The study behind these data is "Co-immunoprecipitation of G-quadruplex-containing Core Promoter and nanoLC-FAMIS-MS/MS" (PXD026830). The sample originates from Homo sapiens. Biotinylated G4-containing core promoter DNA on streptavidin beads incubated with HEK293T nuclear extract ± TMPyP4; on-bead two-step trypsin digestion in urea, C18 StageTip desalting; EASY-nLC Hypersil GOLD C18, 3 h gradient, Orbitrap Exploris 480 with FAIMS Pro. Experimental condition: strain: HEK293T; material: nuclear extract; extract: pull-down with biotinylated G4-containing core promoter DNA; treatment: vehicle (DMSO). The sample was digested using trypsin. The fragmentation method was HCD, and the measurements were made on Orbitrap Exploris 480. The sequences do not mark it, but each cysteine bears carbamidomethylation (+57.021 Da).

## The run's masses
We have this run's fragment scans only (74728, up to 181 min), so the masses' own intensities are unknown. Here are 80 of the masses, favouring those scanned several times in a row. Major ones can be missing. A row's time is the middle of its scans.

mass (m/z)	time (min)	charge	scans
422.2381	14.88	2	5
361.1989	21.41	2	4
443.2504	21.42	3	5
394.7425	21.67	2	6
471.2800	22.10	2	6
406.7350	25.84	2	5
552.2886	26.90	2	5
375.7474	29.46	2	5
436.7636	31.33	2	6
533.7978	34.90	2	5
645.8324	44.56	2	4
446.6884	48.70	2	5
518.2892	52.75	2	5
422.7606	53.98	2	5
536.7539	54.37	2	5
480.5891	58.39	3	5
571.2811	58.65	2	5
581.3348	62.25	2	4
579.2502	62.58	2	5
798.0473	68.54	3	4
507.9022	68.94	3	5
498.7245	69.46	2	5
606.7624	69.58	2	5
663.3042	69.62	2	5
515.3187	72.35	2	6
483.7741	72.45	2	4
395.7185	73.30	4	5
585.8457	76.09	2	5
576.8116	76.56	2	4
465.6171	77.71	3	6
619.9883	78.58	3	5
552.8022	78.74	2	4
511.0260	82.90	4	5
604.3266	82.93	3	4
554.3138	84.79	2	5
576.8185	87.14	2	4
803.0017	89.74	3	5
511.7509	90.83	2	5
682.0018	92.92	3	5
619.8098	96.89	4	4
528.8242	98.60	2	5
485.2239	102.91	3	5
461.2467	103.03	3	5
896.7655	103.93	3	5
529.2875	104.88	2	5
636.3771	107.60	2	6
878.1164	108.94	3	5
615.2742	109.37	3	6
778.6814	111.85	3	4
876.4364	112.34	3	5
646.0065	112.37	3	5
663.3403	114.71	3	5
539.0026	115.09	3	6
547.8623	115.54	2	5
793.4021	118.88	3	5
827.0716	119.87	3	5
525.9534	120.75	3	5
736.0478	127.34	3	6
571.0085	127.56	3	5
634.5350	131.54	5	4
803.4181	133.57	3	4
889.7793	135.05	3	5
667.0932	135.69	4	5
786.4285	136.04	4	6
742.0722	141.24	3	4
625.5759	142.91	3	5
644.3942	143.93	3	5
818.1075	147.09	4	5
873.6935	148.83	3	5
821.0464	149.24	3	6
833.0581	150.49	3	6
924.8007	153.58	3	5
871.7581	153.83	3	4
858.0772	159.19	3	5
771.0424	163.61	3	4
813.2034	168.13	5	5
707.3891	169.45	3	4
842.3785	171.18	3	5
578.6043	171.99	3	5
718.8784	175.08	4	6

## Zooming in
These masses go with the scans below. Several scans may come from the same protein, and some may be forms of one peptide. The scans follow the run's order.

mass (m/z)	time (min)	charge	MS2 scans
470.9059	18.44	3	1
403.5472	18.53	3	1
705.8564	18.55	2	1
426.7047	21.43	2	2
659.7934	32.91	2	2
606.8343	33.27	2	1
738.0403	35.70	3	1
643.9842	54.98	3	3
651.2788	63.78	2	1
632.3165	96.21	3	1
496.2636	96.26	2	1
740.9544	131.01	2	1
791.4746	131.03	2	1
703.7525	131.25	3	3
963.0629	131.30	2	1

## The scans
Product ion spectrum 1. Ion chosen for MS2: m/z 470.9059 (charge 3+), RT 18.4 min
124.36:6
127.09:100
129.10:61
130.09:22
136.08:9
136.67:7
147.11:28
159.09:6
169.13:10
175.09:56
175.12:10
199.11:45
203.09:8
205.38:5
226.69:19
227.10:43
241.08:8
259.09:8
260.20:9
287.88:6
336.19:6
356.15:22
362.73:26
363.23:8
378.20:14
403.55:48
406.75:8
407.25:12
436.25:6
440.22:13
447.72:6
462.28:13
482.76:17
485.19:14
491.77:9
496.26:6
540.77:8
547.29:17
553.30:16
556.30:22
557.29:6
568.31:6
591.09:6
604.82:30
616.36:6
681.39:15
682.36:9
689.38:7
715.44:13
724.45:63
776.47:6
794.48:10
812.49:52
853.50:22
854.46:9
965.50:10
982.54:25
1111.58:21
Best candidate: AMPEEEPVRGPAK 99%
Marked peaks: {"y1-H2O": 129.10, "y1-NH3": 130.09, "y1": 147.11, "a2": 175.09, "b2": 203.09, "internal PEE": 356.15, "y7 2+": 362.73, "y11 3+": 403.55, "y9-H2O 2+": 482.76, "internal PEEE": 485.19, "y9 2+": 491.77, "y10-H2O 2+": 547.29, "y10 2+": 556.30, "y11 2+": 604.82, "y7": 724.45, "y8": 853.50, "y9-NH3": 965.50, "y9": 982.54, "y10": 1111.58}

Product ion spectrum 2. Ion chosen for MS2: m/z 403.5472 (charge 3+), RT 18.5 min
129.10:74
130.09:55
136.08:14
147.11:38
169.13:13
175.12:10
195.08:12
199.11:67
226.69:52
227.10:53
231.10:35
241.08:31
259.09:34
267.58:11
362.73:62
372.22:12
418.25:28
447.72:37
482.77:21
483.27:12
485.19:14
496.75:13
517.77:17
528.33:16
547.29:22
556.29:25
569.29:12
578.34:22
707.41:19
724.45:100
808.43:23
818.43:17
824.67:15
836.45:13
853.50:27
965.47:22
Against scan 1, the neutral mass is about 202.08 Da lighter. Shared peaks include scan 1's y1, y7, y7 2+, y8 and y10 2+.
Best candidate: PEEEPVRGPAK 99%
Marked peaks: {"y1-H2O": 129.10, "y1-NH3": 130.09, "y1": 147.11, "a2": 199.11, "b2": 227.10, "internal EE-CO": 231.10, "internal EE-H2O": 241.08, "internal EE": 259.09, "y7 2+": 362.73, "y4": 372.22, "y8-H2O 2+": 418.25, "b8 2+": 447.72, "y9-H2O 2+": 482.77, "b4": 485.19, "y5": 528.33, "y10-H2O 2+": 547.29, "y10 2+": 556.29, "y7": 724.45, "y8": 853.50}

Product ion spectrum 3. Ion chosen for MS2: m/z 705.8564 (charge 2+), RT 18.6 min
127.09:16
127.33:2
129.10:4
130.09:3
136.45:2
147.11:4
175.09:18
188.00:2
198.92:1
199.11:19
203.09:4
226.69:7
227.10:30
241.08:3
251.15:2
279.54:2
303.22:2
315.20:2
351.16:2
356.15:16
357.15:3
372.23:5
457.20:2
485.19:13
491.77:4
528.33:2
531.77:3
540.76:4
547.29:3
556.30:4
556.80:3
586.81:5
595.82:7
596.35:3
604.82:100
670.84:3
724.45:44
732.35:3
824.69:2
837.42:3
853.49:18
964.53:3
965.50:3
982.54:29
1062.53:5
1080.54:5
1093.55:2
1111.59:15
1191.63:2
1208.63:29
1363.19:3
The same neutral mass as scan 1, in a different charge state and at about the same time. Shared peaks include scan 1's b2, y1, y7, y8, y9, y9 2+, y10 and y11 2+.
Best candidate: AMPEEEPVRGPAK 99%
Marked peaks: {"y1-H2O": 129.10, "y1-NH3": 130.09, "y1": 147.11, "a2": 175.09, "internal PE-CO": 199.11, "b2": 203.09, "internal PE": 227.10, "y3": 315.20, "internal PEE": 356.15, "y4": 372.23, "internal PEEE": 485.19, "y9 2+": 491.77, "y5": 528.33, "y10-H2O 2+": 547.29, "y11-H2O 2+": 595.82, "y11 2+": 604.82, "y7": 724.45, "y8": 853.49, "y9-H2O": 964.53, "y9-NH3": 965.50, "y9": 982.54, "y10": 1111.59, "y11": 1208.63}

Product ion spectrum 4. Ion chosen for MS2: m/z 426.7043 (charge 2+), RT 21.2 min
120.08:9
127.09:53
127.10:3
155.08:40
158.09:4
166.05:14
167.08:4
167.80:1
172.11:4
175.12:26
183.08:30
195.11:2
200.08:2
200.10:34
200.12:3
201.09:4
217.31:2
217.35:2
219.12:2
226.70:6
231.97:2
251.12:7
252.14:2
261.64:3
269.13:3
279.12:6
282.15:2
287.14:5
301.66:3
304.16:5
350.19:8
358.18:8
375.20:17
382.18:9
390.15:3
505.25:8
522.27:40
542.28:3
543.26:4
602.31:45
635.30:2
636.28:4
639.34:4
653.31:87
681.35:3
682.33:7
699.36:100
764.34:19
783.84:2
Best candidate: AQMFAER 99%
Marked peaks: {"immonium F": 120.08, "y1-NH3": 158.09, "a2": 172.11, "y1": 175.12, "b2-NH3": 183.08, "b2": 200.10, "internal AE": 201.09, "internal FA": 219.12, "internal MF-CO": 251.12, "y4 2+": 261.64, "internal MF": 279.12, "y2-NH3": 287.14, "y2": 304.16, "y3-NH3": 358.18, "y3": 375.20, "y6-H2O 2+": 382.18, "y4": 522.27, "y5-H2O": 635.30, "y5-NH3": 636.28, "y5": 653.31, "y6-NH3": 764.34}
Further peaks fit a co-eluting peptide: GPPPSWGR (2+, m/z 427.22): b2 155.08, b3 252.14, y4 505.25, y5 602.31, y6 699.36

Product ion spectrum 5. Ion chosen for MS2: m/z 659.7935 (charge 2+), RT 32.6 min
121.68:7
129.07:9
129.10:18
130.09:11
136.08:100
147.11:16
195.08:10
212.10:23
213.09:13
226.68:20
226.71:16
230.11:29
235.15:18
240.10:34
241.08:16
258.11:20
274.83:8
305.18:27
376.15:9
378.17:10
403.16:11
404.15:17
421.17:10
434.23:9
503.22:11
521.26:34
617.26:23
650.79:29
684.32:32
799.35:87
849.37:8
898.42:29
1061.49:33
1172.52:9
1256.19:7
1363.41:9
Best candidate: QEYVDYSESAK 99%
Marked peaks: {"y1-H2O": 129.10, "y1-NH3": 130.09, "immonium Y": 136.08, "y1": 147.11, "a2": 230.11, "b2-H2O": 240.10, "b2-NH3": 241.08, "b2": 258.11, "y3": 305.18, "b3-H2O": 403.16, "b3-NH3": 404.15, "b3": 421.17, "y4": 434.23, "b4-NH3": 503.22, "y5": 521.26, "b5-H2O": 617.26, "p-H2O 2+": 650.79, "y6": 684.32, "y7": 799.35, "y8": 898.42, "y9": 1061.49, "y10-H2O": 1172.52}

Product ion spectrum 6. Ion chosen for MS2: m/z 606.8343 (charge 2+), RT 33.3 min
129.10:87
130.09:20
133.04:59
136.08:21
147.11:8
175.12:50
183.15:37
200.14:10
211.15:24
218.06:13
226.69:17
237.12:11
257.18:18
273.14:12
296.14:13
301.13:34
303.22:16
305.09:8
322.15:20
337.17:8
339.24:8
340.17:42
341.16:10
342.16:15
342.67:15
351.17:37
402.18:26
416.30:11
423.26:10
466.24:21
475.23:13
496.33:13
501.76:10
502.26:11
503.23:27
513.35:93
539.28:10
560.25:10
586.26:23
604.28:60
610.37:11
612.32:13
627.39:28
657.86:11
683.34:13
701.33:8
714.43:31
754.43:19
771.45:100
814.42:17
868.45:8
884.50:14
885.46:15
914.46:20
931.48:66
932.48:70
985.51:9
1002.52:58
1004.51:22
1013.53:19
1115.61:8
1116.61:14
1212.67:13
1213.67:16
Best candidate: PLACGSNPLKR 90%
Marked peaks: {"immonium C(cam)": 133.04, "y1": 175.12, "a2": 183.15, "b2": 211.15, "internal CG": 218.06, "y2": 303.22, "internal CGS": 305.09, "internal PLK": 339.24, "internal LACG": 402.18, "y3": 416.30, "y8 2+": 466.24, "y4-NH3": 496.33, "y9 2+": 501.76, "y9 2+ 13C": 502.26, "y4": 513.35, "b6": 586.26, "y5-NH3": 610.37, "y5": 627.39, "y6": 714.43, "y7-NH3": 754.43, "y7": 771.45, "y8-NH3": 914.46, "y8": 931.48, "y8 13C": 932.48, "y9": 1002.52, "y10": 1115.61}

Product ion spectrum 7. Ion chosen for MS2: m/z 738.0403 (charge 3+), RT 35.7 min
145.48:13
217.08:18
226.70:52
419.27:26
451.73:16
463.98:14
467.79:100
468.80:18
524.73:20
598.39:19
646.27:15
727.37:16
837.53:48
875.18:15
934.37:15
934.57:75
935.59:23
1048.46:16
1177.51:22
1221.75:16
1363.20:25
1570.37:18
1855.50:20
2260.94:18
Best candidate: KRESESESDETPPAAPQLIK 90%
Marked peaks: {"internal ES": 217.08, "y8 2+": 419.27, "y9 2+": 467.79, "b9 2+": 524.73, "y5": 598.39, "y8": 837.53, "y9": 934.57, "b9": 1048.46, "b10": 1177.51}

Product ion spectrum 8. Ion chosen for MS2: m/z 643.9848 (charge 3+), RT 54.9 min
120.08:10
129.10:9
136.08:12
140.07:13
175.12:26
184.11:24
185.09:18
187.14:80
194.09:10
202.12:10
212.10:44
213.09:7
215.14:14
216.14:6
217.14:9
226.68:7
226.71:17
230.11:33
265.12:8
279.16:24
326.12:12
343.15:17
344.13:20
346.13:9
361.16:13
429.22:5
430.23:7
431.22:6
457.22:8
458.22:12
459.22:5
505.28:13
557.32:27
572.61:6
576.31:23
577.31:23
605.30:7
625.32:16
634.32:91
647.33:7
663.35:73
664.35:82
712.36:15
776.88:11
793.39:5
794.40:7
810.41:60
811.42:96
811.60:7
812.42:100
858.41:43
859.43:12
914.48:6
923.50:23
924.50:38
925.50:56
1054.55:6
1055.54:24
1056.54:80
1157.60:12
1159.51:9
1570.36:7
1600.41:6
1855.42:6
Best candidate: TIYESKMIEYDPERR 90%
Marked peaks: {"immonium Y": 136.08, "y1": 175.12, "a2": 187.14, "b2": 215.14, "y4 2+": 279.16, "y4": 557.32, "y13 3+": 572.61, "y11 2+": 712.36, "y12 2+": 776.88, "y13 2+": 858.41}

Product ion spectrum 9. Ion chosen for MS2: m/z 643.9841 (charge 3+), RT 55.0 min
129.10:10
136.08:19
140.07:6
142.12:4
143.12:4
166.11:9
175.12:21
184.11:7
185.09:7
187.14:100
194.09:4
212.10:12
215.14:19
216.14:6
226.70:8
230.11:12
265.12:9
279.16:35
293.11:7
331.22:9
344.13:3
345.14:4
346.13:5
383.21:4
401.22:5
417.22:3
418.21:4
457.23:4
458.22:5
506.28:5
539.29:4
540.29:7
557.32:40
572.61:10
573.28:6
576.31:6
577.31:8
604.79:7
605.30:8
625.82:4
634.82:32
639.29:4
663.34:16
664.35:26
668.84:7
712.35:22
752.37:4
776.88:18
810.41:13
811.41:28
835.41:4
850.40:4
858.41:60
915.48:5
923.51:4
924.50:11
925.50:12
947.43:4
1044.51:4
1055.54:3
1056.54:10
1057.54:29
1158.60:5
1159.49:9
The same precursor as scan 8 and at about the same time. The peaks in common include that scan's b2, y1, y4, y4 2+, y11 2+, y12 2+, y13 2+ and y13 3+.
Best candidate: TIYESKMIEYDPERR 99%
Marked peaks: {"immonium Y": 136.08, "y2 2+": 166.11, "y1": 175.12, "a2": 187.14, "b2": 215.14, "internal SK": 216.14, "internal YE-CO": 265.12, "y4 2+": 279.16, "internal YE": 293.11, "y2": 331.22, "internal PER": 383.21, "y6 2+": 418.21, "y4-NH3": 540.29, "y4": 557.32, "y13 3+": 572.61, "y9 2+": 604.79, "y10 2+": 668.84, "y11 2+": 712.35, "y12 2+": 776.88, "y6": 835.41, "y13 2+": 858.41, "y7-NH3": 947.43}

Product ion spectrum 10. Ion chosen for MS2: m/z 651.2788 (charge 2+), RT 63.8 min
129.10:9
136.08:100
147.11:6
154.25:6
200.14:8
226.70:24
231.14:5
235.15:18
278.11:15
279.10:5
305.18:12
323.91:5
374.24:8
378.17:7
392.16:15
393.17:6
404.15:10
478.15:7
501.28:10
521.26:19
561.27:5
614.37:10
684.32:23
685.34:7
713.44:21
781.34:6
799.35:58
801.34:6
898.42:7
Against scan 5, the neutral mass is about 17.03 Da lighter. Shared peaks include scan 5's y1, y3, y5, y6, y7 and y8. Shifted by that mass: scan 5's b3 to 404.15.
Best candidate: (pyro)-QEYVDYSESAK 99%
Marked peaks: {"y1-H2O": 129.10, "immonium Y": 136.08, "y1": 147.11, "y2-H2O": 200.14, "internal DY": 279.10, "y3": 305.18, "internal YVD": 378.17, "b3": 404.15, "y5": 521.26, "y6": 684.32, "y7-H2O": 781.34, "y7": 799.35, "y8": 898.42}

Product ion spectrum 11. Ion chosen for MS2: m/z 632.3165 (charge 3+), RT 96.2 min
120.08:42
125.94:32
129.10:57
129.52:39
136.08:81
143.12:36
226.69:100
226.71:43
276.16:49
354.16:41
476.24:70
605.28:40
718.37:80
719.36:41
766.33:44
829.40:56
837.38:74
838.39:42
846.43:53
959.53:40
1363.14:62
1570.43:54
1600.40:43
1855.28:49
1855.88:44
Best candidate: MEKDVYAVLQLEAEEK 90%
Marked peaks: {"y1-H2O": 129.10, "immonium Y": 136.08, "y2": 276.16, "y4": 476.24, "y5": 605.28, "y6": 718.37, "b6": 766.33, "y7-NH3": 829.40, "b7": 837.38, "y7": 846.43, "y8": 959.53}

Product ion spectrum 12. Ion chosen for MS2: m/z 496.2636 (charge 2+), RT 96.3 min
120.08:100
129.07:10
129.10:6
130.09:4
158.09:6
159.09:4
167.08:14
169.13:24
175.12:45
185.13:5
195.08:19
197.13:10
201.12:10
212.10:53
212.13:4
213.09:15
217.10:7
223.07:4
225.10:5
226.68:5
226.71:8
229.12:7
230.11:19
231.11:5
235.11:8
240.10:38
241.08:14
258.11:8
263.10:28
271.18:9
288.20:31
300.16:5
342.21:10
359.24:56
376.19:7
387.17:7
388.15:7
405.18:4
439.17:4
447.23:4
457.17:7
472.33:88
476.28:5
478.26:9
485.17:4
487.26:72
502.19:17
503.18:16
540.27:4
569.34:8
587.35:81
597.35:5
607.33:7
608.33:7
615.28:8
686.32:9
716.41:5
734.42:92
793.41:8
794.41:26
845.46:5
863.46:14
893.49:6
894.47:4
Best candidate: QEFDLALR 99%
Marked peaks: {"immonium F": 120.08, "y1-NH3": 158.09, "y1": 175.12, "internal LA": 185.13, "internal DL-CO": 201.12, "internal DL": 229.12, "a2": 230.11, "internal FD-CO": 235.11, "b2-H2O": 240.10, "b2-NH3": 241.08, "b2": 258.11, "internal FD": 263.10, "y2-NH3": 271.18, "y2": 288.20, "internal DLA": 300.16, "y3-NH3": 342.21, "y3": 359.24, "internal FDL": 376.19, "b3-H2O": 387.17, "b3-NH3": 388.15, "b3": 405.18, "y4": 472.33, "p-H2O 2+": 487.26, "b4-H2O": 502.19, "b4-NH3": 503.18, "y5-H2O": 569.34, "y5": 587.35, "b5-H2O": 615.28, "b6-H2O": 686.32, "y6-H2O": 716.41, "y6": 734.42, "y7-H2O": 845.46, "y7": 863.46}

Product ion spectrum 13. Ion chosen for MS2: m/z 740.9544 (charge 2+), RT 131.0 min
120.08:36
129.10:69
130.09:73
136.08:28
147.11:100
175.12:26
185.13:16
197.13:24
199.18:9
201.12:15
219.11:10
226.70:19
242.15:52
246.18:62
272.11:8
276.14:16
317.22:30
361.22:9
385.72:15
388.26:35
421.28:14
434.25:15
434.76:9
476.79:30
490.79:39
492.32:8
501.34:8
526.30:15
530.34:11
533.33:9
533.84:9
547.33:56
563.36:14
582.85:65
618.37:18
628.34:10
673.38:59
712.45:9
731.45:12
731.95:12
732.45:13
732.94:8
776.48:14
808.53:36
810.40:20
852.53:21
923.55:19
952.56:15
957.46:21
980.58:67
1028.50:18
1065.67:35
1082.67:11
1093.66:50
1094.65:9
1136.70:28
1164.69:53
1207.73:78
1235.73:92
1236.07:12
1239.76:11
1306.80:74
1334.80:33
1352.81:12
Best candidate: GALFQRPPLIAAVK 99%
Marked peaks: {"immonium F": 120.08, "y1-H2O": 129.10, "y1-NH3": 130.09, "y1": 147.11, "internal AL": 185.13, "b3": 242.15, "y2": 246.18, "internal FQ": 276.14, "y3": 317.22, "b7 2+": 385.72, "y4": 388.26, "b8 2+": 434.25, "b9 2+": 490.79, "internal PPLIA": 492.32, "y5": 501.34, "b10 2+": 547.33, "internal PPLIAA": 563.36, "b11 2+": 582.85, "b12 2+": 618.37, "b6": 673.38, "y13 2+": 712.45, "p-H2O 2+": 731.95, "p-NH3 2+": 732.45, "y8": 808.53, "b9": 980.58, "a10": 1065.67, "b10": 1093.66, "a11": 1136.70, "b11": 1164.69, "a12": 1207.73, "b12": 1235.73, "y11": 1239.76, "a13": 1306.80, "b13": 1334.80}

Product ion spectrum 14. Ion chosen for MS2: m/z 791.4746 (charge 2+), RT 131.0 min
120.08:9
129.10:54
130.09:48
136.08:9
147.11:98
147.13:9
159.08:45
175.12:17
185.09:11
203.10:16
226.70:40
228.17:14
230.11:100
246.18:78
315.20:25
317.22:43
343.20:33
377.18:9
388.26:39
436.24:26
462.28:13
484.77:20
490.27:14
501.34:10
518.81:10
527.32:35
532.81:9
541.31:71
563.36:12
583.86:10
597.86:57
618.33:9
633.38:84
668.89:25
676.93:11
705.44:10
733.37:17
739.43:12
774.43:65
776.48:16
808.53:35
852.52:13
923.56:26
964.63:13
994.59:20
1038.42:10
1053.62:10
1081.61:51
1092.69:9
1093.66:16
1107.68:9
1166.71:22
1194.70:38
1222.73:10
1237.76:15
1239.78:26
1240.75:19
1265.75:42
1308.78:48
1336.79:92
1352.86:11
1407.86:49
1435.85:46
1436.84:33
Against scan 13, the neutral mass is about 101.04 Da heavier. The peaks in common include that scan's y1, y2, y3, y4, y5, y8 and y11. Shifted by that mass, divided by the ion's charge: scan 13's b3 to 343.20 (b4 here), b6 to 774.43 (b7 here), b7 2+ to 436.24 (b8 2+ here), b8 2+ to 484.77 (b9 2+ here), b9 to 1081.61 (b10 here).
Best candidate: TGALFQRPPLIAAVK 99%
Marked peaks: {"immonium F": 120.08, "y1-H2O": 129.10, "y1-NH3": 130.09, "y1": 147.11, "b2": 159.08, "y2-H2O": 228.17, "b3": 230.11, "y2": 246.18, "a4": 315.20, "y3": 317.22, "b4": 343.20, "y4": 388.26, "b8 2+": 436.24, "a5": 462.28, "b9 2+": 484.77, "b5": 490.27, "y5": 501.34, "b10-NH3 2+": 532.81, "b10 2+": 541.31, "internal PPLIAA": 563.36, "b11 2+": 597.86, "b6": 618.33, "b12 2+": 633.38, "b13 2+": 668.89, "y12 2+": 676.93, "b7": 774.43, "y8": 808.53, "y9": 964.63, "a10": 1053.62, "b10": 1081.61, "y10": 1092.69, "a11": 1166.71, "b11": 1194.70, "y11-NH3": 1222.73, "a12": 1237.76, "y11": 1239.78, "b12": 1265.75, "a13": 1308.78, "b13": 1336.79, "y12": 1352.86, "a14": 1407.86, "b14": 1435.85}

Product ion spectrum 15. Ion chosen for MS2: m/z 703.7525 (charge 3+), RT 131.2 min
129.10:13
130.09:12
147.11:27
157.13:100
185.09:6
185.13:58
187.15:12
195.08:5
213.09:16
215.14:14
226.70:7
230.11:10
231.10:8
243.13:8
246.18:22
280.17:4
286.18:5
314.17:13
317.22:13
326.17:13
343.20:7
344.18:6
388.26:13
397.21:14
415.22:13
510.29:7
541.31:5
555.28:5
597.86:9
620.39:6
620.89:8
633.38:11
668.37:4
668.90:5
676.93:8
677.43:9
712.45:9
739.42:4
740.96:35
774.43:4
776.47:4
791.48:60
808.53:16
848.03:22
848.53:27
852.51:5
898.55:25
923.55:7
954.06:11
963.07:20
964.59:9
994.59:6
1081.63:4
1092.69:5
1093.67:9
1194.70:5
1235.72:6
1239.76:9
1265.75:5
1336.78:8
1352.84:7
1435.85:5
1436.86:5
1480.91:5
Compared with scan 14, this peptide measures about 527.30 Da heavier. Recurring here: that scan's y2, y3, y4, y8, y10, y11, y12 and y12 2+.
Best candidate: ALETLTGALFQRPPLIAAVK 99%
Marked peaks: {"y1-H2O": 129.10, "y1-NH3": 130.09, "y1": 147.11, "a2": 157.13, "b2": 185.13, "internal TL-CO": 187.15, "internal ET-H2O": 213.09, "internal TL": 215.14, "internal TGA": 230.11, "internal ET": 231.10, "internal LE": 243.13, "y2": 246.18, "a3": 286.18, "b3": 314.17, "y3": 317.22, "internal LET-H2O": 326.17, "internal LTGA": 343.20, "internal LET": 344.18, "y4": 388.26, "b4-H2O": 397.21, "b4": 415.22, "b5-H2O": 510.29, "y11 2+": 620.39, "y11 2+ 13C": 620.89, "b7-H2O": 668.37, "y12 2+": 676.93, "y12 2+ 13C": 677.43, "y13 2+": 712.45, "y14 2+": 740.96, "y15 2+": 791.48, "y8": 808.53, "y16 2+": 848.03, "y16 2+ 13C": 848.53, "y17 2+": 898.55, "y18-H2O 2+": 954.06, "y18 2+": 963.07, "y10": 1092.69, "y11": 1239.76, "y12": 1352.84, "y14": 1480.91}

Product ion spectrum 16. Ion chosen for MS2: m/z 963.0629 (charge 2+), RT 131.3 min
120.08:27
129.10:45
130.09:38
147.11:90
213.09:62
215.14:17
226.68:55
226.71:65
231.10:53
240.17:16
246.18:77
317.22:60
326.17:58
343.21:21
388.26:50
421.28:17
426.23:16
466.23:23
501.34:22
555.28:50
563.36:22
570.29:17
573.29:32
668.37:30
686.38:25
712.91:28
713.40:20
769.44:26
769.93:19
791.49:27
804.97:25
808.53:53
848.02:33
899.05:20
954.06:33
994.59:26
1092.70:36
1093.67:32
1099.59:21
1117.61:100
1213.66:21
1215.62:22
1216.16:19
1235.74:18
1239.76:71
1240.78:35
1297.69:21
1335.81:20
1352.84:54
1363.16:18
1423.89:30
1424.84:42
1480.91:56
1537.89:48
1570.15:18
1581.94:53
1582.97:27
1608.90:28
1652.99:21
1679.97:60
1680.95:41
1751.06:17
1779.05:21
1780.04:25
Against scan 15, this peptide measures about 184.12 Da lighter. Shared peaks include scan 15's y4, y8, y10, y11, y12, y14, y15 2+ and y16 2+. Moved by the same mass: that scan's b4 to 231.10 (b2 here).
Best candidate: ETLTGALFQRPPLIAAVK 99%
Marked peaks: {"immonium F": 120.08, "y1-H2O": 129.10, "y1-NH3": 130.09, "y1": 147.11, "b2-H2O": 213.09, "internal TL": 215.14, "b2": 231.10, "y2": 246.18, "y3": 317.22, "b3-H2O": 326.17, "y4": 388.26, "y5": 501.34, "b6-H2O": 555.28, "internal PPLIAA": 563.36, "b6": 573.29, "b7-H2O": 668.37, "b7": 686.38, "b13 2+": 712.91, "b14 2+": 769.44, "y15 2+": 791.49, "b15 2+": 804.97, "y8": 808.53, "y16 2+": 848.02, "p-H2O 2+": 954.06, "y10": 1092.70, "b10-H2O": 1099.59, "b10": 1117.61, "y11": 1239.76, "y12-NH3": 1335.81, "y12": 1352.84, "y13": 1423.89, "y14": 1480.91, "b14": 1537.89, "y15": 1581.94, "b15": 1608.90, "b16": 1679.97, "b17": 1779.05, "b17 13C": 1780.04}

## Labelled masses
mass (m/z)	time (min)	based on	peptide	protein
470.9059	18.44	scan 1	AMPEEEPVRGPAK	DDX27
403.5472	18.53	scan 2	PEEEPVRGPAK	DDX27
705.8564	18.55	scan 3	AMPEEEPVRGPAK	DDX27
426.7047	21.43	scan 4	AQMFAER	DDX27
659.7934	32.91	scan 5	QEYVDYSESAK	DKC1
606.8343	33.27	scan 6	PLACGSNPLKR	DKC1
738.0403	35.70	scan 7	KRESESESDETPPAAPQLIK	DKC1
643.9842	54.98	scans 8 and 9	TIYESKMIEYDPERR	DKC1
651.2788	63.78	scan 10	(pyro)-QEYVDYSESAK	DKC1
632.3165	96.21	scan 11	MEKDVYAVLQLEAEEK	DDX27
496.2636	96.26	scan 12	QEFDLALR	DDX27
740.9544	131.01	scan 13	GALFQRPPLIAAVK	DKC1
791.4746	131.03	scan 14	TGALFQRPPLIAAVK	DKC1
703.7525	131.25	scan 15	ALETLTGALFQRPPLIAAVK	DKC1
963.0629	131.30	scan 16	ETLTGALFQRPPLIAAVK	DKC1

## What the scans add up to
- Scans 1, 2, 3, 4, 11 and 12: 5 peptides of Probable ATP-dependent RNA helicase DDX27 (DDX27, Q96GQ7). These scans cover residues 575-590, 638-645, 676-682 and 695-707 of its 765 residues.
- Scans 5, 6, 7, 8, 9, 10, 13, 14, 15 and 16: 8 peptides of H/ACA ribonucleoprotein complex subunit DKC1 (DKC1, O60832). These scans cover residues 71-81, 172-191, 198-212, 414-424 and 448-467 of its 514 residues.